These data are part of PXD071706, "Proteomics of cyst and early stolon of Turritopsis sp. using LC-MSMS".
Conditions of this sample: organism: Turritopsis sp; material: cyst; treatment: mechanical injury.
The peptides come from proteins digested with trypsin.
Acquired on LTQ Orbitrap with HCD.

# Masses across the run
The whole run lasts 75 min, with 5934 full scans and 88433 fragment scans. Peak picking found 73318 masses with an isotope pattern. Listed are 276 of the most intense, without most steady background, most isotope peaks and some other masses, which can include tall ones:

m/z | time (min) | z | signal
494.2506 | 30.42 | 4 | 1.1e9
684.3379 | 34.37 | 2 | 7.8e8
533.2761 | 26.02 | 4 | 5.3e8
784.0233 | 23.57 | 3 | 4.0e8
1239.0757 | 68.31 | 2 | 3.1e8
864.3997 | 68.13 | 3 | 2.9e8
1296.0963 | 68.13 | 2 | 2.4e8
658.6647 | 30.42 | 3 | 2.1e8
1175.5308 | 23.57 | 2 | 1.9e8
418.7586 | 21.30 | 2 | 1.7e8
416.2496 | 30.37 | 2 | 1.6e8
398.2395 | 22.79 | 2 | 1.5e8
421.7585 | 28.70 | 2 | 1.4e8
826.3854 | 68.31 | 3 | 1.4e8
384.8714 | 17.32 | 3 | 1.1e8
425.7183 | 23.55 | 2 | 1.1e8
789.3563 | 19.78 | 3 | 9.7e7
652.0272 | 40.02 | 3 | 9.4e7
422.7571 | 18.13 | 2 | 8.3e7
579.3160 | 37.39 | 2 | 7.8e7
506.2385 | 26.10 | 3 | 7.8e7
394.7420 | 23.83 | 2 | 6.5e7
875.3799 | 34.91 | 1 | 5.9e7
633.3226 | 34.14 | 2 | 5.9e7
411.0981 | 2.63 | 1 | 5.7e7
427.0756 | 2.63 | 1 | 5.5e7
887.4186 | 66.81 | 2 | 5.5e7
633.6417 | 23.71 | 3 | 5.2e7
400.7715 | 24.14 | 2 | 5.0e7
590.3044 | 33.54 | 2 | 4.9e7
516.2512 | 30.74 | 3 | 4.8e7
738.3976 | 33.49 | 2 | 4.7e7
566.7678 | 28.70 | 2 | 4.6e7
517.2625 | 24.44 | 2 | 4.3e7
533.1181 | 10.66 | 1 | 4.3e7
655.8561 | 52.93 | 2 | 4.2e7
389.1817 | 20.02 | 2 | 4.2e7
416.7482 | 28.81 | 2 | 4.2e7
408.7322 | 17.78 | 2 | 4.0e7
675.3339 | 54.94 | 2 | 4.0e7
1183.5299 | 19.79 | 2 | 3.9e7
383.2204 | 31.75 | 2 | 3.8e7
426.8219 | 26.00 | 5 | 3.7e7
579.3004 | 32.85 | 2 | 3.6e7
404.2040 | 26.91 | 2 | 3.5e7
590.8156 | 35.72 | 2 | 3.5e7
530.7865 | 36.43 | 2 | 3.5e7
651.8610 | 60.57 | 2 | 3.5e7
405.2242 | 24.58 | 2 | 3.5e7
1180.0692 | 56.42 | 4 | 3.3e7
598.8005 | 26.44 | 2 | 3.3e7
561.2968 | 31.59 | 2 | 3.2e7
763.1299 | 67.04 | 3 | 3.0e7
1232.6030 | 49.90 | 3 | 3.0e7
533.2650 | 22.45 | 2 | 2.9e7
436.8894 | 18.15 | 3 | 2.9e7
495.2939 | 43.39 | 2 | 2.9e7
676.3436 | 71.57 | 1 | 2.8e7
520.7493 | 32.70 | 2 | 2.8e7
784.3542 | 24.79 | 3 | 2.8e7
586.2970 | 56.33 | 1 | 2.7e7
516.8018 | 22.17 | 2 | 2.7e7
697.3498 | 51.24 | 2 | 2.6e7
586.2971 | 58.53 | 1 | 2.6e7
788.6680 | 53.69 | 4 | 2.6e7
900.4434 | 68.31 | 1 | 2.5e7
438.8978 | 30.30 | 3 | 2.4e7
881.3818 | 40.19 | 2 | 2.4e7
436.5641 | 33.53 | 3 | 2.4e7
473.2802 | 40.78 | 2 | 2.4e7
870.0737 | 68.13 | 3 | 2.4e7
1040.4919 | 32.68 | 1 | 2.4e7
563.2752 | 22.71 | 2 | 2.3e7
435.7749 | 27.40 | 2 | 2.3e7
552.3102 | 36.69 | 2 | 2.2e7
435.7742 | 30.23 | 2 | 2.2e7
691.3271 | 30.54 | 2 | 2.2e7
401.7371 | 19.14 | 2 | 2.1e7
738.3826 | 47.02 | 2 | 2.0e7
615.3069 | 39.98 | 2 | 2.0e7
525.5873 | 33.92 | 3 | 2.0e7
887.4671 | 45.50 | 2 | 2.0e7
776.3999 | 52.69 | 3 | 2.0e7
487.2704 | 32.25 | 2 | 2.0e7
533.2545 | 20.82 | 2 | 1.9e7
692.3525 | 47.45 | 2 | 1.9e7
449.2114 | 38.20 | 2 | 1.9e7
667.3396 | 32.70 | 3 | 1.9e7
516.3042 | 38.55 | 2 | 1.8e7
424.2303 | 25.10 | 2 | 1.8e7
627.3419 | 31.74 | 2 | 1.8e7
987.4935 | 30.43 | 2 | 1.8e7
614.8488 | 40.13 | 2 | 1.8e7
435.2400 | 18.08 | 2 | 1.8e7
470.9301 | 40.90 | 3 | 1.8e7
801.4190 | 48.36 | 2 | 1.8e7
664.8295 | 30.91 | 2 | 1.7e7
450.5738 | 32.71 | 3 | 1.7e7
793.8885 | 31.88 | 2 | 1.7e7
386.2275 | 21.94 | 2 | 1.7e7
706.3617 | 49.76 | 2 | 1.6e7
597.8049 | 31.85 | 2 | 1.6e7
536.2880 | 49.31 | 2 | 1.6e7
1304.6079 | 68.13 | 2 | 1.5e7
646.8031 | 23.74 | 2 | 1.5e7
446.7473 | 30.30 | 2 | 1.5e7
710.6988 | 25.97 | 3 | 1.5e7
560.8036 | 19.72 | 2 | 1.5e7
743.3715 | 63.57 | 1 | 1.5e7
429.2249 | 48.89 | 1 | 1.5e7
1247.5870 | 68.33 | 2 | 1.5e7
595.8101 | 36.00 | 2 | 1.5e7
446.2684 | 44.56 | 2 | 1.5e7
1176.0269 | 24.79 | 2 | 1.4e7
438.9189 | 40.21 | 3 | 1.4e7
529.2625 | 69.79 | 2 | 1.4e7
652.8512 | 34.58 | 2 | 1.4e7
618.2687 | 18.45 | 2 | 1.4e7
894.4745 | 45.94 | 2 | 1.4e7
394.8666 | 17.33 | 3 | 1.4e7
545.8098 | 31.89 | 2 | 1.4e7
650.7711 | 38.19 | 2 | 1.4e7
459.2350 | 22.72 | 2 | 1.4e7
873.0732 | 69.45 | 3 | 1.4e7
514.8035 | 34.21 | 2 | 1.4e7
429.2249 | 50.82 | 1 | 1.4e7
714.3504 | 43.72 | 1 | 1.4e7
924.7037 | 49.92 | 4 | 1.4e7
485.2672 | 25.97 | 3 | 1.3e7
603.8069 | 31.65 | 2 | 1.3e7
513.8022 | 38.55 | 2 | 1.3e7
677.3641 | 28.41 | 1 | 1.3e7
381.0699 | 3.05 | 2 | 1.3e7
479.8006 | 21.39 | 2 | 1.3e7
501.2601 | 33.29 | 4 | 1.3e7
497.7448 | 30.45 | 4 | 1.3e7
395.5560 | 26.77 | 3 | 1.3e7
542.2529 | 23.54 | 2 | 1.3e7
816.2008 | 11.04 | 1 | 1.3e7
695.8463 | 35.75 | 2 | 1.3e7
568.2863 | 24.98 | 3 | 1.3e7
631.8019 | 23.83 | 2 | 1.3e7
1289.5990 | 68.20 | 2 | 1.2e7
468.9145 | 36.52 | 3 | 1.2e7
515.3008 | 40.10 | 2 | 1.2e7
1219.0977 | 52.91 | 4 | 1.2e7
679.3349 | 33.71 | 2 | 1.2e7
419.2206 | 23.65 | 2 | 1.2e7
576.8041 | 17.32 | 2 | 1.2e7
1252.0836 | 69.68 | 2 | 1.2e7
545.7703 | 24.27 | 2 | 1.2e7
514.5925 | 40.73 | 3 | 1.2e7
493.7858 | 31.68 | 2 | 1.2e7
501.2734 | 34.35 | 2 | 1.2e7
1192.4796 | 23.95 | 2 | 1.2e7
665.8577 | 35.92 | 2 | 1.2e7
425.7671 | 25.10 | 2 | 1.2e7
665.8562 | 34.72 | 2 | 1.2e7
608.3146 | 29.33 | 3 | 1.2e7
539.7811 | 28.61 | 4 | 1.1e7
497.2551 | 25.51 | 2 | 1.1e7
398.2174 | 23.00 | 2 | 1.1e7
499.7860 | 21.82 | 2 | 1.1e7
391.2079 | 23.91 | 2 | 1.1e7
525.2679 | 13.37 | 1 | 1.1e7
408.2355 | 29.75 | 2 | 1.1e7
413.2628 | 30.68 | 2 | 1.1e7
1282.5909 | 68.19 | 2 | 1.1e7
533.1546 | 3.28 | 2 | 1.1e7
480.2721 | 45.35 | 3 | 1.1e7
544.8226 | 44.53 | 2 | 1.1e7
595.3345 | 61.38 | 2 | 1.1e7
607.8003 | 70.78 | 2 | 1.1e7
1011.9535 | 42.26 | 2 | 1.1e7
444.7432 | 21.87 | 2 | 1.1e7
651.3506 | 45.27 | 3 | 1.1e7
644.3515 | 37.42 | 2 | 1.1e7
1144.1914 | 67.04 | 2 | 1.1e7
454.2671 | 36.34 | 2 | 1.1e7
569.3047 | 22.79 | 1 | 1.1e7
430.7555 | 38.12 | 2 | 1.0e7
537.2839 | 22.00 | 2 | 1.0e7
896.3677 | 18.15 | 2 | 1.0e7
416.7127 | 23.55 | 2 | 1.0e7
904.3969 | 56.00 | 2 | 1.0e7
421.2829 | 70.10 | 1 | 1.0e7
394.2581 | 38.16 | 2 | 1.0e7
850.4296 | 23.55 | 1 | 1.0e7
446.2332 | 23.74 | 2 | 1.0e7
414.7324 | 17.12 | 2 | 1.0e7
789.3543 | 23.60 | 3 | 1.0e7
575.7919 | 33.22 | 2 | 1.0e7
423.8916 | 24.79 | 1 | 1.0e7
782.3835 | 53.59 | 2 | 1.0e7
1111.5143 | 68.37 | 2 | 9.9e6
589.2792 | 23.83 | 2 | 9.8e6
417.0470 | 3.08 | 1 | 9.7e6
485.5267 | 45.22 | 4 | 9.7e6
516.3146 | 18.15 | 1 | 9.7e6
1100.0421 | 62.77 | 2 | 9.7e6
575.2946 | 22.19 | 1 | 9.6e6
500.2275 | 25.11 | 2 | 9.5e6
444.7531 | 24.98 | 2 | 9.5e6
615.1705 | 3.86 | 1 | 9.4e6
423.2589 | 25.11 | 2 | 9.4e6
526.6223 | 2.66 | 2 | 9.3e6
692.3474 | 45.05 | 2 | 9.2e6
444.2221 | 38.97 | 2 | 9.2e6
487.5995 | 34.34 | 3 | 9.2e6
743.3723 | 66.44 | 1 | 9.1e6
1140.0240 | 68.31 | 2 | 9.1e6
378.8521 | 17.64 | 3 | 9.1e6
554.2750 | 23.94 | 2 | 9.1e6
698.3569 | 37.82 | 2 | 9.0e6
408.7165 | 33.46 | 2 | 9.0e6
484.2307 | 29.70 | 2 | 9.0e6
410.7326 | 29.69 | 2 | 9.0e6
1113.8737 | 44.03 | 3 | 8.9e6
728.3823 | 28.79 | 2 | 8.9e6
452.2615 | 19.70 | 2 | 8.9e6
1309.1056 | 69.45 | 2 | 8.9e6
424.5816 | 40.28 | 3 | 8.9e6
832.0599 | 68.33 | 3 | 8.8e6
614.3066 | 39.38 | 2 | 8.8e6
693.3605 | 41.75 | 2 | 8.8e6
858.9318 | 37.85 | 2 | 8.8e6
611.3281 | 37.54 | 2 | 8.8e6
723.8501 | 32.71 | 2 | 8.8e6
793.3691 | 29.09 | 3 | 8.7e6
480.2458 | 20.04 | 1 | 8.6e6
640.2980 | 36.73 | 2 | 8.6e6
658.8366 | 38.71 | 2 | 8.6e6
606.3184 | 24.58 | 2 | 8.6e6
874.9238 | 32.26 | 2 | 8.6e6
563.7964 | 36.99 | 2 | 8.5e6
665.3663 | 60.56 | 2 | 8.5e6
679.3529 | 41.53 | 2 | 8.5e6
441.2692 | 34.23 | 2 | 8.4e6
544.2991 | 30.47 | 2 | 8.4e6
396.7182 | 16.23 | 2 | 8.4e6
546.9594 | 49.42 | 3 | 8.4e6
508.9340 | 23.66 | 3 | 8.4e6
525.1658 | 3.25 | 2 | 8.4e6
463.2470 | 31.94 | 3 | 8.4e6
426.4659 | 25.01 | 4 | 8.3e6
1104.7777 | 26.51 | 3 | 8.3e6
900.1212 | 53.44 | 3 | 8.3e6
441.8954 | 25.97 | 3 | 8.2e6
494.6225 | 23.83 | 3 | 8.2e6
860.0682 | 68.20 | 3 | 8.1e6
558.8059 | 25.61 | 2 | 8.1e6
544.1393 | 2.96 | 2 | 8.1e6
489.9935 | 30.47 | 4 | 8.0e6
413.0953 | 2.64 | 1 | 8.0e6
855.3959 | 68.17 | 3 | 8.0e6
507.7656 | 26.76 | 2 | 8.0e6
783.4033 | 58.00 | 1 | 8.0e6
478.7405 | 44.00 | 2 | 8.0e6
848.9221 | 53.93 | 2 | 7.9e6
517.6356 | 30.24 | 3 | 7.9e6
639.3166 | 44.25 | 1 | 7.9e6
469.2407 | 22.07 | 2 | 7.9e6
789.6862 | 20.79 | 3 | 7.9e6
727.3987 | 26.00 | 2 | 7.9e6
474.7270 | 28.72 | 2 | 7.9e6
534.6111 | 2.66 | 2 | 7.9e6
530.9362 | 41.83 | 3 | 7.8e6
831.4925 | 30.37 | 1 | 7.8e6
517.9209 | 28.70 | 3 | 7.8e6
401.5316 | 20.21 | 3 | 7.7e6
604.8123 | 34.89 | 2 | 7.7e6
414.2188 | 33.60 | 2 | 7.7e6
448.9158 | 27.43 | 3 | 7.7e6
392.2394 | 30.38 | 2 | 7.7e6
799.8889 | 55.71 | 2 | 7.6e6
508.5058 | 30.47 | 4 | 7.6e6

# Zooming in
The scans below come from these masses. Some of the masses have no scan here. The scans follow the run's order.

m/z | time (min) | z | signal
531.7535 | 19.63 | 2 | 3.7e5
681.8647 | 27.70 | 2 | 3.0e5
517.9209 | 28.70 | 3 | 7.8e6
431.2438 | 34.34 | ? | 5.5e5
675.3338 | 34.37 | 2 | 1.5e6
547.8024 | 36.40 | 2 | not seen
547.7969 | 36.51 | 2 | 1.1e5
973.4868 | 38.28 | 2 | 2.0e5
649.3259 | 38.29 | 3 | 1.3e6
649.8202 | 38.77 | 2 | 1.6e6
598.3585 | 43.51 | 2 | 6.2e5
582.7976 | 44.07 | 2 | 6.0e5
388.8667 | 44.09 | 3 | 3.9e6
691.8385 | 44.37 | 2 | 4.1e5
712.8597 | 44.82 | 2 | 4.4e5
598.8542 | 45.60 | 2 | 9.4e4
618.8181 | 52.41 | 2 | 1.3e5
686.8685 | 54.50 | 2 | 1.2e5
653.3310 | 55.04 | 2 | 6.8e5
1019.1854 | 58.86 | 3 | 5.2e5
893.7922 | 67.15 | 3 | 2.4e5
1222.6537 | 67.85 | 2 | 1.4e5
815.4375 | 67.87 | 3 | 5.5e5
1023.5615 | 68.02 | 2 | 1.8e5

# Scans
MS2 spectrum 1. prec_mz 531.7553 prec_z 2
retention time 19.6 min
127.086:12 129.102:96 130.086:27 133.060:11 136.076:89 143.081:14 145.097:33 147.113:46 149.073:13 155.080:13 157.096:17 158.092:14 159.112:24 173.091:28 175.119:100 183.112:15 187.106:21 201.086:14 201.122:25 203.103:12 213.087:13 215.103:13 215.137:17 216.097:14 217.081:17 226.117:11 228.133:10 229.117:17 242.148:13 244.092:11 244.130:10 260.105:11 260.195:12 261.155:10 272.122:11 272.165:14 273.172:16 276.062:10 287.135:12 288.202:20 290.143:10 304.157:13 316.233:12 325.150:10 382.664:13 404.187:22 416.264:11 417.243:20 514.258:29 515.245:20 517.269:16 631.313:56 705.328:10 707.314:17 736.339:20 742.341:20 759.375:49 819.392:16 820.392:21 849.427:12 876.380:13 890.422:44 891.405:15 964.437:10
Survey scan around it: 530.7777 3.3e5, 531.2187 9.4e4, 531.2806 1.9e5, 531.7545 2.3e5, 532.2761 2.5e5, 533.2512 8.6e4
Peak identities: y1 (175.119) | y5 (631.313) | y6 (759.375) | y7 (890.422) | a2 (145.097) | b2 (173.091) | y3 (404.187) | y6-NH3 (742.341) | y4 (517.269) | y1-NH3 (158.092) | b2-H2O (155.080) | y2 (290.143)
Top hit: ATMQNLNDR - 99%

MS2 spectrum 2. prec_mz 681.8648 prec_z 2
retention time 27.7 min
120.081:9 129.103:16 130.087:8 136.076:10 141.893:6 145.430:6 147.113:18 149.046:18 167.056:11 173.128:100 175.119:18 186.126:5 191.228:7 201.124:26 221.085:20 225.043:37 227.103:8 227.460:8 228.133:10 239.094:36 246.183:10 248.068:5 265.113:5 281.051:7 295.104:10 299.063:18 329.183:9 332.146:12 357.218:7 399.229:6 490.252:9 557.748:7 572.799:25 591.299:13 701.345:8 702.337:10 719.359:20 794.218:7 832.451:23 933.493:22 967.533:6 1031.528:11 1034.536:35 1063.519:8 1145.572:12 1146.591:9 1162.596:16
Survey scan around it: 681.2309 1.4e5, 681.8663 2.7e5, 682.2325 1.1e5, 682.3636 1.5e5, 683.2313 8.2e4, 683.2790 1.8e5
Peak identities: a2 (173.128) | y9 (1034.536) | b2 (201.124) | y10-H2O 2+ (572.799) | y7 (832.451) | y8 (933.493) | y6 (719.359) | y1 (147.113) | y10 (1162.596) | y1-H2O (129.103) | y5 (591.299) | y10-NH3 (1145.572) | y2 (246.183) | internal-VQ (228.133) | y6-NH3 (702.337) | y4 (490.252) | b3 (329.183) | y1-NH3 (130.087) | y6-H2O (701.345) | y3-H2O (357.218)
Top hit: TVQTTLQTDEVK - 99%

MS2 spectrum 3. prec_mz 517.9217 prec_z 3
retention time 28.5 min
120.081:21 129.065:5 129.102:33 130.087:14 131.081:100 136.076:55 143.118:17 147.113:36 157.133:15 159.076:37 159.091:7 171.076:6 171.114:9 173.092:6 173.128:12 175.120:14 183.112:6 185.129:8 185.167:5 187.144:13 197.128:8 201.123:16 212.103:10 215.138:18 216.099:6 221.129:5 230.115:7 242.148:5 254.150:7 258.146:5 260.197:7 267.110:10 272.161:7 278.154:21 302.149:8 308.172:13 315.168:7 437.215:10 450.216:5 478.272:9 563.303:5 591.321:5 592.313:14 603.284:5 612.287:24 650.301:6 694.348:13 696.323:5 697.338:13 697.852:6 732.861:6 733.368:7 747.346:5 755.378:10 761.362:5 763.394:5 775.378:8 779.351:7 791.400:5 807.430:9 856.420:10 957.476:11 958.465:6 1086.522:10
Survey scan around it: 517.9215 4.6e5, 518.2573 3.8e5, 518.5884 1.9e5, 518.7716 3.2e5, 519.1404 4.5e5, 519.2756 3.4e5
Peak identities: a2 (131.081) | imm(Y) (136.076) | b2 (159.076) | y1 (147.113) | y1-H2O (129.102) | y10 2+ (612.287) | y2 (278.154) | internal-GI-CO (143.118) | internal-SI (201.123) | y1-NH3 (130.087) | y5 (592.313) | y12 2+ (697.338) | internal-GIH (308.172) | internal-SI-CO (173.128) | y8 (957.476) | y9 (1086.522) | y6 (755.378) | internal-GIHE (437.215) | internal-HE (267.110) | y7 (856.420) | y4 (478.272) | internal-GI (171.114) | internal-NSI (315.168) | y13 2+ 13C (733.368) | b3 (216.099) | y13 2+ (732.861) | internal-SI-H2O (183.112) | internal-AGI (242.148) | internal-AG (129.065) | y10-H2O 2+ (603.284) | b7 (696.323)
Top hit: SAGIHETTYNSIMK - 99%

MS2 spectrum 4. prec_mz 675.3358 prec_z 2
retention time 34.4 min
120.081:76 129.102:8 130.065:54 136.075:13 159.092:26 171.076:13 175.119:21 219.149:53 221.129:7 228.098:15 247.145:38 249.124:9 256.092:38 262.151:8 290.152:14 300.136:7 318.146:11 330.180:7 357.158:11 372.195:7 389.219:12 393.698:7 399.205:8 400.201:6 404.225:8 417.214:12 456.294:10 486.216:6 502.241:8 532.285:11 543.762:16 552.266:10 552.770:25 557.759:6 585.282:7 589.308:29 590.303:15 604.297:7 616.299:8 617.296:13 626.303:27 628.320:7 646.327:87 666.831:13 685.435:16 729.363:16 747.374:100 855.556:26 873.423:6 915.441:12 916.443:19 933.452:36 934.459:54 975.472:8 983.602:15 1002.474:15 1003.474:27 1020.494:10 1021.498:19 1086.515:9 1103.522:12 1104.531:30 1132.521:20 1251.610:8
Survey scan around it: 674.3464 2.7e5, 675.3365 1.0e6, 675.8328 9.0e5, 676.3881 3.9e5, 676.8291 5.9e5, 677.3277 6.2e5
Peak identities: y9 (747.374) | y8 (646.327) | imm(F) (120.081) | a2 (219.149) | b2 (247.145) | y10 (933.452) | y7 (589.308) | imm(W) (159.092) | y1 (175.119) | y9-H2O (729.363) | y11 (1002.474) | internal-TS(-18.01) (171.076) | a4 (389.219) | y12 (1103.522) | b4 (417.214) | y10-H2O (915.441) | internal-TS(-18.01)W (357.158) | internal-FTS(-18.01) (318.146) | y6 (532.285) | y12 2+ (552.266) | internal-FT (249.124) | b4-H2O (399.205) | y2 (262.151) | y4 (404.225) | b3-H2O (330.180) | internal-FT-CO (221.129) | internal-FTS(-18.01)-H2O (300.136) | y8-H2O (628.320) | b5-H2O (585.282)
Top hit: VFTS(-18.01)WTGGGAAASR - 65%; alternatively VFT(-18.01)SWTGGGAAASR - 25%

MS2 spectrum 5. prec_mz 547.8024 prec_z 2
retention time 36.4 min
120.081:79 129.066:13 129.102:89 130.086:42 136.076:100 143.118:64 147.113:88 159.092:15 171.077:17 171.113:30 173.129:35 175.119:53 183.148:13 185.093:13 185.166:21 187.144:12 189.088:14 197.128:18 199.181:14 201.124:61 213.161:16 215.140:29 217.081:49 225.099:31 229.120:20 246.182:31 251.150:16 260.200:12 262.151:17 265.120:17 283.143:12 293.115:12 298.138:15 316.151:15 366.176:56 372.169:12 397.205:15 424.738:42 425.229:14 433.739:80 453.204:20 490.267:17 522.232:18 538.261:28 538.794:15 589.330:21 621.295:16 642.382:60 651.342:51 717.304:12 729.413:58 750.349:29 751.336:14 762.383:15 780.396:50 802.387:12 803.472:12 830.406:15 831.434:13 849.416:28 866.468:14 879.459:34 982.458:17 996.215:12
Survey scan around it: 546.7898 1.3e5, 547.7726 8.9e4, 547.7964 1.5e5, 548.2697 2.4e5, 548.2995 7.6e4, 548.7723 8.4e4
Peak identities: y1-H2O (129.102) | y1 (147.113) | y8 2+ (433.739) | a2 (201.124) | y6 (642.382) | y7 (729.413) | b3 (366.176) | y1-NH3 (130.086) | y8-H2O 2+ (424.738) | y2 (246.182) | b7 (750.349) | b8 (849.416) | b4 (453.204) | b2 (229.120) | b6 (621.295) | internal-PAE (298.138) | internal-PAEV (397.205) | p-H2O 2+ (538.794) | y8 (866.468) | y8-NH3 2+ (425.229)
Top hit: DLHSPAEVVK - 99%

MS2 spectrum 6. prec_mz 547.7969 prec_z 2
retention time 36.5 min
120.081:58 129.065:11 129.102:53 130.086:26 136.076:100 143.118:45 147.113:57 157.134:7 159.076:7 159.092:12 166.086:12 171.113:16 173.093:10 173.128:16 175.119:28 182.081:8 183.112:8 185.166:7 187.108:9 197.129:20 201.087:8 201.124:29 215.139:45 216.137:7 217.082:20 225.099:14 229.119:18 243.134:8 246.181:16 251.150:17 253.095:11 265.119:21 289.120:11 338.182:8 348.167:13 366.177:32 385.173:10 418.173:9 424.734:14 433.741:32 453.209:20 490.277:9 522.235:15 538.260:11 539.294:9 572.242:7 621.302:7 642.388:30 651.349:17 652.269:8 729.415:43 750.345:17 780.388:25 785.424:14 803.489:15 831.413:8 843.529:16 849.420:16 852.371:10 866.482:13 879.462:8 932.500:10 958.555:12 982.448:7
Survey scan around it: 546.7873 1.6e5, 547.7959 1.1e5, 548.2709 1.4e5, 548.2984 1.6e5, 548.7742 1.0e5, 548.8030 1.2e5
Same precursor as scan 5 and at about the same time. The peaks in common include that scan's b7, b8, y1, y2, y6, y7, y8 and y8 2+.
Peak identities: y1 (147.113) | y1-H2O (129.102) | y7 (729.415) | y8 2+ (433.741) | b3 (366.177) | y6 (642.388) | a2 (201.124) | y1-NH3 (130.086) | b4 (453.209) | b2 (229.119) | b7 (750.345) | b8 (849.420) | y2 (246.181) | y8-H2O 2+ (424.734) | b3-H2O (348.167) | y8 (866.482) | internal-SPAE (385.173) | y9 2+ (490.277) | a3 (338.182) | b8-H2O (831.413) | b6 (621.302)
Top hit: DLHSPAEVVK - 99%

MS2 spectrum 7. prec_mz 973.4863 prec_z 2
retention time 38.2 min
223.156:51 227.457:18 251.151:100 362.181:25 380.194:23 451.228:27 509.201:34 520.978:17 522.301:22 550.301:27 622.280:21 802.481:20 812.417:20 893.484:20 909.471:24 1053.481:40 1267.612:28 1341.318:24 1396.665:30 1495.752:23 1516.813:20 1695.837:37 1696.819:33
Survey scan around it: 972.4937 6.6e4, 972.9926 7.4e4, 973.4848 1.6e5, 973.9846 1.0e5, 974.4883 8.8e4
Peak identities: b2 (251.151) | a2 (223.156) | y10 (1053.481) | y16 (1695.837) | y4 (509.201) | y13 (1396.665) | y12 (1267.612) | b5 (550.301) | b4 (451.228) | b3-H2O (362.181) | y14 (1495.752) | b3 (380.194) | a5 (522.301) | y5 (622.280) | b8 (893.484)
Top hit: HLEAVETLGSTSVIC(+57.02)SDK - 90%

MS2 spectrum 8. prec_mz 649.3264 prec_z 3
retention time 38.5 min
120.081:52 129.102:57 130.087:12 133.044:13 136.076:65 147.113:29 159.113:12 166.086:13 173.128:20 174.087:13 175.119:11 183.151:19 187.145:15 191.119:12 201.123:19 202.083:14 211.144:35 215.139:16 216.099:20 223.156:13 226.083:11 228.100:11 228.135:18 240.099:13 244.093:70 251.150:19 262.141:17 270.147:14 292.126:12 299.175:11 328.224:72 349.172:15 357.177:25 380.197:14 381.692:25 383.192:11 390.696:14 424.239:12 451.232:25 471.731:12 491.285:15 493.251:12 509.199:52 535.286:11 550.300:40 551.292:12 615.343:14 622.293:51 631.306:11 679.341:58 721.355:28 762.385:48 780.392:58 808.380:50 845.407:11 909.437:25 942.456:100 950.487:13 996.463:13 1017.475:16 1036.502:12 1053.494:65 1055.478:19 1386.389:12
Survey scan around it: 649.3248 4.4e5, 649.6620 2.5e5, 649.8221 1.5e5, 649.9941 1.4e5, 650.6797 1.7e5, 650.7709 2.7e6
Same neutral mass as scan 7, in a different charge state and at about the same time. Shared peaks include scan 7's b2, b3, b4, b5, y4, y5 and y10.
Peak identities: y10 (1053.494) | b6 (679.341) | b7 (780.392) | y1-H2O (129.102) | y4 (509.199) | y5 (622.293) | y7 (808.380) | b7-H2O (762.385) | b5 (550.300) | y1 (147.113) | y6 (721.355) | b7-H2O 2+ (381.692) | y8 (909.437) | b4 (451.232) | b2 (251.150) | y2 (262.141) | internal-TL (215.139) | y3 (349.172) | internal-TL-CO (187.145) | b7 2+ (390.696) | b3 (380.197) | imm(C(cam)) (133.044) | y3-H2O 2+ (166.086) | y9 (996.463) | b9 (950.487) | a2 (223.156) | y1-NH3 (130.087)
Top hit: HLEAVETLGSTSVIC(+57.02)SDK - 99%

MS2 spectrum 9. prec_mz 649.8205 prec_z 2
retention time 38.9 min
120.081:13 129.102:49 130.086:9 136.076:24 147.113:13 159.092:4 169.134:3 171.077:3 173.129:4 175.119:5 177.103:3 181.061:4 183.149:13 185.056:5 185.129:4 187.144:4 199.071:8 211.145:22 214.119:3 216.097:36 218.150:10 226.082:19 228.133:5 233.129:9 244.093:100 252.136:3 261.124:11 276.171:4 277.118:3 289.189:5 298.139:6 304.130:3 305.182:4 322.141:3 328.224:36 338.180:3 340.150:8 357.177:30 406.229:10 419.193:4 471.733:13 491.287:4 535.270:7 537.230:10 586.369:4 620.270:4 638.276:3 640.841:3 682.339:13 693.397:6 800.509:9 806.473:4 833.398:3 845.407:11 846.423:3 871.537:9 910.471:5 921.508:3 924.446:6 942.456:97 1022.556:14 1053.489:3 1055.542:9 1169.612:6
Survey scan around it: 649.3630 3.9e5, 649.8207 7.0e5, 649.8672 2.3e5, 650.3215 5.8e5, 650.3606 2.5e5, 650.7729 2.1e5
Peak identities: b2 (244.093) | y8 (942.456) | y1-H2O (129.102) | a2 (216.097) | b3 (357.177) | imm(Y) (136.076) | internal-IP (211.145) | b2-H2O (226.082) | imm(F) (120.081) | y1 (147.113) | y6 (682.339) | internal-IP-CO (183.149) | y8 2+ (471.733) | y7 (845.407) | internal-PY (261.124) | y4 (406.229) | y2 (218.150) | y9 (1055.542) | y1-NH3 (130.086) | internal-PY-CO (233.129) | b3-NH3 (340.150) | y5 (535.270) | y8-H2O (924.446) | y3 (305.182) | internal-FE (277.118)
Top hit: NEIPYFETSAK - 99%

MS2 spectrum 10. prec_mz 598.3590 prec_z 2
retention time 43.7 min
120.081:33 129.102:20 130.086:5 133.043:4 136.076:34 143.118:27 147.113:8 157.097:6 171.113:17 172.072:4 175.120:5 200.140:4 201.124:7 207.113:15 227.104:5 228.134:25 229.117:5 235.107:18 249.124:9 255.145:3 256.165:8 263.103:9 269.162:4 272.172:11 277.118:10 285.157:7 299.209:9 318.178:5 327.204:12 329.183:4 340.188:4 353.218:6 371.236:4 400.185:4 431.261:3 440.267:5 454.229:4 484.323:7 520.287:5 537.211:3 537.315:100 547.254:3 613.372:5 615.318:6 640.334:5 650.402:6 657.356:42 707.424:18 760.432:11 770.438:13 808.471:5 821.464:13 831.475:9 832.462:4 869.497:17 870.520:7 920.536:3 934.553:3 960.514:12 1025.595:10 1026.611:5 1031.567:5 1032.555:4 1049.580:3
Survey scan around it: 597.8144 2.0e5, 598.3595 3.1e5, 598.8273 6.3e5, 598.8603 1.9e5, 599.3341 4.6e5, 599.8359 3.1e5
Peak identities: y6 (657.356) | a2 (143.118) | b3 (228.134) | y1-H2O (129.102) | b2 (171.113) | y8 (869.497) | y7 (770.438) | b4 (327.204) | y10 (1025.595) | a4 (299.209) | internal-VGV (256.165) | y1 (147.113) | internal-LNG (285.157) | y3 (318.178) | y1-NH3 (130.086) | y6-NH3 (640.334) | b11-NH3 (1032.555) | internal-PELN (454.229) | internal-LPE (340.188) | a3 (200.140) | y6 2+ (329.183) | y4 (431.261)
Top hit: AVGVVLPELNGK - 99%
Probable second peptide in the scan: FDLNGIPPAPR (2+, m/z 598.83): y1 (175.120) | b2 (263.103) | y2 (272.172) | y5 (537.315) | b5 (547.254) | y6 (650.402) | y7 (707.424) | y8 (821.464) | y9 (934.553) | y10 (1049.580)

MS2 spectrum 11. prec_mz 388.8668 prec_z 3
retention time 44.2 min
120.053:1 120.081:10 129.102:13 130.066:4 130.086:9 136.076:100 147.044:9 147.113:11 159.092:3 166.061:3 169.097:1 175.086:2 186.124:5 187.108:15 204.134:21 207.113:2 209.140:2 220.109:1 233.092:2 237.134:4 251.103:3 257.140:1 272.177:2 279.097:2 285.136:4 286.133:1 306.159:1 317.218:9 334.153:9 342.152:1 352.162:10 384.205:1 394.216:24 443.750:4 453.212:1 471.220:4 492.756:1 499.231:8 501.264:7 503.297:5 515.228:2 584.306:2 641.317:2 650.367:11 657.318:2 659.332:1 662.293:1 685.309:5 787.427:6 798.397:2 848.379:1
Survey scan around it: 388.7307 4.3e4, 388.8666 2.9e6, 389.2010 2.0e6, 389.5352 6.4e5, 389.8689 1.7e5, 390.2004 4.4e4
Peak identities: imm(Y) (136.076) | y6 2+ (394.216) | y2 (204.134) | y2-NH3 (187.108) | y1-H2O (129.102) | y1 (147.113) | y5 (650.367) | internal-DVH (352.162) | imm(F) (120.081) | y1-NH3 (130.086) | y3 (317.218) | internal-FW (334.153) | internal-DVHF (499.231) | y8 2+ (501.264) | y6 (787.427) | y4 (503.297) | y2-H2O (186.124) | internal-VH (237.134) | internal-HF (285.136) | y7 2+ (443.750) | a2 (251.103) | imm(W) (159.092) | b2 (279.097) | b4 (515.228) | internal-VH-CO (209.140) | internal-FW-CO (306.159) | internal-HF-CO (257.140) | internal-VHF (384.205) | b5 (662.293) | y8-NH3 2+ (492.756) | b6 (848.379)
Top hit: YDVHFWIGK - 99%

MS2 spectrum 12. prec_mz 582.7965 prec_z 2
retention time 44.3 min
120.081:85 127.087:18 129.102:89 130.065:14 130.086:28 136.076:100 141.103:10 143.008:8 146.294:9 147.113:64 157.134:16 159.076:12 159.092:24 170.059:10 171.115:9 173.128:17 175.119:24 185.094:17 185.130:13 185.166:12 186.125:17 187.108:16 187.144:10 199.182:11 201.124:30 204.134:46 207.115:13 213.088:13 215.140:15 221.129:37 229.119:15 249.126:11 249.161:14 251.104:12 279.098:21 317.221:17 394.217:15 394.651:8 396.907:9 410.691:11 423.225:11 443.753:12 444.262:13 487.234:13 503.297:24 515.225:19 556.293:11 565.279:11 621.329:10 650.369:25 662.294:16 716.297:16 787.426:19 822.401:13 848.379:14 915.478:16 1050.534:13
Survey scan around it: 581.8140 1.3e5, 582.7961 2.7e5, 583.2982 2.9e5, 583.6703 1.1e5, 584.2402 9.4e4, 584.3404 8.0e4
Same neutral mass as scan 11, in a different charge state and at about the same time. Recurring here: that scan's y1, y2, y3, y4, y5, y6, y6 2+ and y7 2+.
Peak identities: imm(Y) (136.076) | y1-H2O (129.102) | imm(F) (120.081) | y1 (147.113) | y2 (204.134) | y1-NH3 (130.086) | y5 (650.369) | y4 (503.297) | imm(W) (159.092) | b2 (279.098) | y6 (787.426) | b4 (515.225) | y2-H2O (186.125) | y3 (317.221) | y2-NH3 (187.108) | b5 (662.294) | y6 2+ (394.217) | b6 (848.379) | a4 (487.234) | y7 2+ (443.753) | a2 (251.104) | internal-IG (171.115)
Top hit: YDVHFWIGK - 99%

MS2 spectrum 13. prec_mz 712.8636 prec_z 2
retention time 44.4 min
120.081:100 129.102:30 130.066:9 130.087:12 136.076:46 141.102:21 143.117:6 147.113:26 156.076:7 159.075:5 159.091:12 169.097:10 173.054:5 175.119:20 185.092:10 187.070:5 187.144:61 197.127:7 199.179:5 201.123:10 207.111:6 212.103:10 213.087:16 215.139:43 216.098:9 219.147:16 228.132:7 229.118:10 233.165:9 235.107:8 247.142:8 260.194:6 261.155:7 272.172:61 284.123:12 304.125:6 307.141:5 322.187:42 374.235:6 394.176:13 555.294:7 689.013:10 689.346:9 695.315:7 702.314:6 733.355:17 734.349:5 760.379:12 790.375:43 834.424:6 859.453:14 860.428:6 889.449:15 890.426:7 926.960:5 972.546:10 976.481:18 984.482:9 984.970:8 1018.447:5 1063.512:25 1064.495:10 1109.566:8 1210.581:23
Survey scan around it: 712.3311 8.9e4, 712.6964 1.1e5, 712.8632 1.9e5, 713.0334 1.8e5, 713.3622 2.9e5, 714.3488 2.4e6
Peak identities: imm(F) (120.081) | a2 (187.144) | y7 (790.375) | b2 (215.139) | y1-H2O (129.102) | y1 (147.113) | y10 (1063.512) | y11 (1210.581) | y9 (976.481) | y6 (733.355) | y8 (889.449) | y3 (394.176) | y1-NH3 (130.087) | internal-FS (235.107) | b2-H2O (197.127) | internal-FS-CO (207.111) | y2 (307.141)
Top hit: TLFSSVGPLESC(+57.02)K - 99%

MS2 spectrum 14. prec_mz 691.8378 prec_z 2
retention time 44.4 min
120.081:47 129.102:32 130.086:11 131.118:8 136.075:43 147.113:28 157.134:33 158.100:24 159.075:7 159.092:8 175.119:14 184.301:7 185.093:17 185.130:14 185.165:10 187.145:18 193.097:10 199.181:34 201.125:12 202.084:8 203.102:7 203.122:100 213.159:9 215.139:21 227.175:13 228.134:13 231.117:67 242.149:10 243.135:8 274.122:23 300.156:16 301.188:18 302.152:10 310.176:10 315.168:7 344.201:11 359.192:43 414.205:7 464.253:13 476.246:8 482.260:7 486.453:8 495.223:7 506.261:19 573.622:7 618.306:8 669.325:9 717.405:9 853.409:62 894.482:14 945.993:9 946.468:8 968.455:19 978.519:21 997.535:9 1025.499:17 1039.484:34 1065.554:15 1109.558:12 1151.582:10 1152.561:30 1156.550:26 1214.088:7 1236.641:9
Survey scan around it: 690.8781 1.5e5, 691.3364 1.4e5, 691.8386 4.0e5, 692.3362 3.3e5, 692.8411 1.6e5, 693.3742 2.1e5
Peak identities: a2 (203.122) | b2 (231.117) | y7 (853.409) | imm(F) (120.081) | y3 (359.192) | imm(Y) (136.075) | y9 (1039.484) | internal-IA-CO (157.134) | y1-H2O (129.102) | y10 (1152.561) | y1 (147.113) | y4 (506.261) | internal-PS (185.093) | internal-IAD (300.156) | internal-IA (185.130) | y1-NH3 (130.086) | b3 (344.201) | internal-VI-CO (185.165) | internal-VI (213.159) | y5 (669.325) | internal-PSYF (495.223)
Top hit: MVIADPSYFPN(+0.98)K - 98%

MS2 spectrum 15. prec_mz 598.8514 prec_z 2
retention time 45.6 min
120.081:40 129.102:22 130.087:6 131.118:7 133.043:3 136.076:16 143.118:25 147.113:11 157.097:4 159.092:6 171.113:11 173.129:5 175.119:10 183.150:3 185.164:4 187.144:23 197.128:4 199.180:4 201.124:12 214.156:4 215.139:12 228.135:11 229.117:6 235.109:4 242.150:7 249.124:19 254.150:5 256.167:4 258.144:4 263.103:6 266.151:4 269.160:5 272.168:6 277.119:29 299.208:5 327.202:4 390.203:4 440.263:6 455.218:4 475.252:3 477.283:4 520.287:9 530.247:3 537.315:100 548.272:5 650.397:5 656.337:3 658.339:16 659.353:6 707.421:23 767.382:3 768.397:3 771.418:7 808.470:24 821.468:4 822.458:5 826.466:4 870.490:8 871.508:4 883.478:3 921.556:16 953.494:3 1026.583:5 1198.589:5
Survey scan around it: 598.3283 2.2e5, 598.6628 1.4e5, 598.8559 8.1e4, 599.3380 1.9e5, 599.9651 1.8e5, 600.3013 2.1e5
Against scan 10, this peptide measures about 0.98 Da heavier. Shared peaks include scan 10's b2, b3, b4 and y1. Moved by the same mass: that scan's y6 to 658.339, y7 to 771.418, y8 to 870.490, y10 to 1026.583.
Peak identities: a2 (143.118) | y1-H2O (129.102) | y6 (658.339) | b2 (171.113) | b3 (228.135) | y1 (147.113) | y8 (870.490) | y7 (771.418) | y1-NH3 (130.087) | y10 (1026.583) | a4 (299.208) | b4 (327.202)
Top hit: AVGVVLPELN(+0.98)GK - 80%

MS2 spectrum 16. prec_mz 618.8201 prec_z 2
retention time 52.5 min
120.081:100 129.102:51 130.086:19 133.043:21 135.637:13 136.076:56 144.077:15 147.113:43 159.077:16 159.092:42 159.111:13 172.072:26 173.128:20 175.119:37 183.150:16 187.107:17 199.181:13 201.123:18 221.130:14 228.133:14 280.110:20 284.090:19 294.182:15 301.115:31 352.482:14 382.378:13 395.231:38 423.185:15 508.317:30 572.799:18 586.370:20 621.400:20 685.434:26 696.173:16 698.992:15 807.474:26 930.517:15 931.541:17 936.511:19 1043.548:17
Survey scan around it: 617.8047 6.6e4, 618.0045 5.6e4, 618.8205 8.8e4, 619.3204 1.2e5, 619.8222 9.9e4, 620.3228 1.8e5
Peak identities: imm(F) (120.081) | y1-H2O (129.102) | y1 (147.113) | imm(W) (159.092) | y3 (395.231) | b3 (301.115) | y4 (508.317) | y6 (807.474) | b2 (172.072) | y5 (621.400) | b3-NH3 (284.090) | y7 (936.511) | y1-NH3 (130.086) | y2 (294.182) | a2 (144.077)
Top hit: NGEEWLITFK - 99%

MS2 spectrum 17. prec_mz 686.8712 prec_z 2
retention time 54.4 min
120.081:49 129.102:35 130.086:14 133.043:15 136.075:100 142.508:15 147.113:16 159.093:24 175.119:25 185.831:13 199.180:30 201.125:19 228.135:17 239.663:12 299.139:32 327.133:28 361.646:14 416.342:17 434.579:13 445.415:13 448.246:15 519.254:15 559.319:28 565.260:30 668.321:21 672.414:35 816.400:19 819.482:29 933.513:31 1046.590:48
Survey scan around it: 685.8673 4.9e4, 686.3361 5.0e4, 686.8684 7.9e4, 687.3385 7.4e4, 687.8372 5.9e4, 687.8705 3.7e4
Peak identities: imm(Y) (136.075) | imm(F) (120.081) | y9 (1046.590) | y6 (672.414) | a2 (299.139) | y8 (933.513) | y7 (819.482) | b2 (327.133) | y5 (559.319) | y1 (175.119) | internal-IS (201.125) | internal-LN (228.135)
Top hit: YYLNFISPISR - 99%

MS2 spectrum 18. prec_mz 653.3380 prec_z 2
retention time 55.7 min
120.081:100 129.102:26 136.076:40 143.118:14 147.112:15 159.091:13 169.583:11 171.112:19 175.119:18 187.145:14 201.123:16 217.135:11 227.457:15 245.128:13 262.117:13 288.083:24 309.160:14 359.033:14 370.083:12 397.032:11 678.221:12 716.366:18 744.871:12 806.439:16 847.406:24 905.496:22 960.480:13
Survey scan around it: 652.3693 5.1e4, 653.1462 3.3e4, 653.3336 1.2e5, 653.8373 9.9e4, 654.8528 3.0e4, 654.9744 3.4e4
Peak identities: -
Top hit: unidentified

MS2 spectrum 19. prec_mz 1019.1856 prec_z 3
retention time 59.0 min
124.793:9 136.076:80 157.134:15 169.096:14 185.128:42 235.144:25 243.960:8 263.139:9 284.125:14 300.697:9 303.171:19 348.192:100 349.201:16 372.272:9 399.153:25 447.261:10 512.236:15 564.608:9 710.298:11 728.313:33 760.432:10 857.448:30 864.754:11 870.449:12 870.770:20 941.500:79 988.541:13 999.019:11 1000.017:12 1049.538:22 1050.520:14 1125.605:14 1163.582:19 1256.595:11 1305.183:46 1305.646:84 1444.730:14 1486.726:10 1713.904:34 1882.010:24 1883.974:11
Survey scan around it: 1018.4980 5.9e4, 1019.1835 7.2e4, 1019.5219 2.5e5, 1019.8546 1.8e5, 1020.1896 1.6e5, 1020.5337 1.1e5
Peak identities: b3 (348.192) | imm(Y) (136.076) | y18 2+ (941.500) | b2 (185.128) | y16 (1713.904) | y16 2+ (857.448) | internal-PADD (399.153) | internal-YV-CO (235.144) | y18 (1882.010) | y20 2+ (1049.538) | y22 2+ (1163.582) | internal-PADDL (512.236) | a2 (157.134) | internal-PAD (284.125) | y10 (1125.605) | y13 (1444.730) | internal-PA (169.096) | y9 (988.541) | y19 2+ (999.019) | y24 2+ (1256.595) | b4 (447.261) | y7 (760.432) | internal-YV (263.139)
Top hit: AIYVPADDLTDPAPATTFAHLDANTVLSR - 90%

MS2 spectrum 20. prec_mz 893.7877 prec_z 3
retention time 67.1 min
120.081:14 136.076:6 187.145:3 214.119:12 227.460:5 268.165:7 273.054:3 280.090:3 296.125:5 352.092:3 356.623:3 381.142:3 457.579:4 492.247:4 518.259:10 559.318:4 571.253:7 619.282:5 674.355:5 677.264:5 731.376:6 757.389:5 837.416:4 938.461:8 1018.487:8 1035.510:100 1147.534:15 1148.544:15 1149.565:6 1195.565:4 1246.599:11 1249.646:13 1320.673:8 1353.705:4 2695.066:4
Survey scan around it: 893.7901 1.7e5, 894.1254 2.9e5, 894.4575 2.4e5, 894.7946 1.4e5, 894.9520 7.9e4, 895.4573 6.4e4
Peak identities: y9 (1035.510) | b12 13C (1148.544) | b12 (1147.534) | imm(F) (120.081) | y11 (1249.646) | b3 (214.119) | b13 (1246.599) | y9 2+ (518.259) | y8 (938.461) | b11 (1018.487) | y12 (1320.673) | b8 (731.376) | imm(Y) (136.076) | y6 (674.355) | y7 (837.416) | y5 (559.318)
Top hit: AAAFE(+14.02)GAVTDAEVLATLPTYDEAIAR - 35%

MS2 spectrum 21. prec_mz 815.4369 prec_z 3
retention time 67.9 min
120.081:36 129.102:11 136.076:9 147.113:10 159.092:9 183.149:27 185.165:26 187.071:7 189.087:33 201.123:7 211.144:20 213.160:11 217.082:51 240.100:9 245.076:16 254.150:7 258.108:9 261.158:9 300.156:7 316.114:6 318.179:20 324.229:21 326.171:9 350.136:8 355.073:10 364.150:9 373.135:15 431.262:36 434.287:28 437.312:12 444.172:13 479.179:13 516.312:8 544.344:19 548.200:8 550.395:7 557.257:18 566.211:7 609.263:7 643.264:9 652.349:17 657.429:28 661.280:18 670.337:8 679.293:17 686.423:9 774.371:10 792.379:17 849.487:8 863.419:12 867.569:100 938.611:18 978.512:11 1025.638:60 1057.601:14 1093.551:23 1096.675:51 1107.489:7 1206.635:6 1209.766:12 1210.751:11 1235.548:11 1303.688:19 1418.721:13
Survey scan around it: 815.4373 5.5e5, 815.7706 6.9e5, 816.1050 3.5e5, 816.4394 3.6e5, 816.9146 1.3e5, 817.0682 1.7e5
Peak identities: y8 (867.569) | y10 (1025.638) | internal-DE-CO (217.082) | y11 (1096.675) | y4 (431.262) | imm(F) (120.081) | y6 (657.429) | y8 2+ (434.287) | internal-PI-CO (183.149) | internal-PIL (324.229) | internal-PI (211.144) | y3 (318.179) | y5 (544.344) | y9 (938.611) | internal-DE (245.076) | internal-DEQ (373.135) | internal-EFDS (479.179) | y12 (1209.766) | b8 (863.419) | internal-PILI (437.312) | y1-H2O (129.102) | b11 (1235.548) | y1 (147.113) | internal-EQ-H2O (240.100) | y2 (261.158) | internal-EQ (258.108) | internal-FDS (350.136) | b10 (1107.489) | internal-PILIL (550.395) | internal-SL (201.123)
Top hit: AEFDSLISDEQLASAPILILGNK - 99%

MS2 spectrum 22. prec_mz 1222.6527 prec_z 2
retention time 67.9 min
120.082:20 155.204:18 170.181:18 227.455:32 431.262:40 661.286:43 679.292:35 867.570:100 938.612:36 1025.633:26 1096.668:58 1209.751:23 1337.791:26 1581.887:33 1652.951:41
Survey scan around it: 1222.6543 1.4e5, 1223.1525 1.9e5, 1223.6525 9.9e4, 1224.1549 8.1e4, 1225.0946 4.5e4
The same neutral mass as scan 21, in a different charge state and at about the same time. Shared peaks include scan 21's y4, y8, y9, y10, y11 and y12.
Peak identities: y8 (867.570) | y11 (1096.668) | y4 (431.262) | y9 (938.612) | y15 (1581.887) | y13 (1337.791) | y10 (1025.633) | y12 (1209.751) | imm(F) (120.082)
Top hit: AEFDSLISDEQLASAPILILGNK - 90%

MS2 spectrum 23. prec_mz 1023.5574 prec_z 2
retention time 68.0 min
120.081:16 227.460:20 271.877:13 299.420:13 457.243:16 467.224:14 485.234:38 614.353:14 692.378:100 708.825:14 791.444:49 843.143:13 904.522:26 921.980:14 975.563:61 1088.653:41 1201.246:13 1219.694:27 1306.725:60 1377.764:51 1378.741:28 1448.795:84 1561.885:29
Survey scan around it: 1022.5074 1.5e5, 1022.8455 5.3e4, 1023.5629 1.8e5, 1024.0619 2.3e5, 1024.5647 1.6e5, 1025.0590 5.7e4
Peak identities: -
Top hit: no peptide assigned

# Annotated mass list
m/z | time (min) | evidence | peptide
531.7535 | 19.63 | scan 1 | ATMQNLNDR
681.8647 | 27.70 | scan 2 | TVQTTLQTDEVK
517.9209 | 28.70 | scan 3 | SAGIHETTYNSIMK
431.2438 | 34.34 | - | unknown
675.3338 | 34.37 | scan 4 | VFTS(-18.01)WTGGGAAASR (site uncertain)
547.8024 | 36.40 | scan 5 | DLHSPAEVVK
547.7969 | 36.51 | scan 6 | DLHSPAEVVK
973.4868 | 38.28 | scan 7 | HLEAVETLGSTSVIC(+57.02)SDK
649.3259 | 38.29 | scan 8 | HLEAVETLGSTSVIC(+57.02)SDK
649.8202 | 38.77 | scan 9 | NEIPYFETSAK
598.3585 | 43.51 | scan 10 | AVGVVLPELNGK
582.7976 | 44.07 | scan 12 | YDVHFWIGK
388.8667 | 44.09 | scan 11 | YDVHFWIGK
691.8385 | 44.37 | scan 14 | MVIADPSYFPN(+0.98)K
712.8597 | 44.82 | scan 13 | TLFSSVGPLESC(+57.02)K
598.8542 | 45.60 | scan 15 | AVGVVLPELN(+0.98)GK (uncertain)
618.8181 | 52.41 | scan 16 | NGEEWLITFK
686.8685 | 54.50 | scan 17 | YYLNFISPISR
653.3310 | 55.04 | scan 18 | unknown
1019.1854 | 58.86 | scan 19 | AIYVPADDLTDPAPATTFAHLDANTVLSR
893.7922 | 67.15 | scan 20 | AAAFE(+14.02)GAVTDAEVLATLPTYDEAIAR (only a guess)
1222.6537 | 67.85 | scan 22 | AEFDSLISDEQLASAPILILGNK
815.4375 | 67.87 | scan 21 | AEFDSLISDEQLASAPILILGNK
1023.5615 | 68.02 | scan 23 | unknown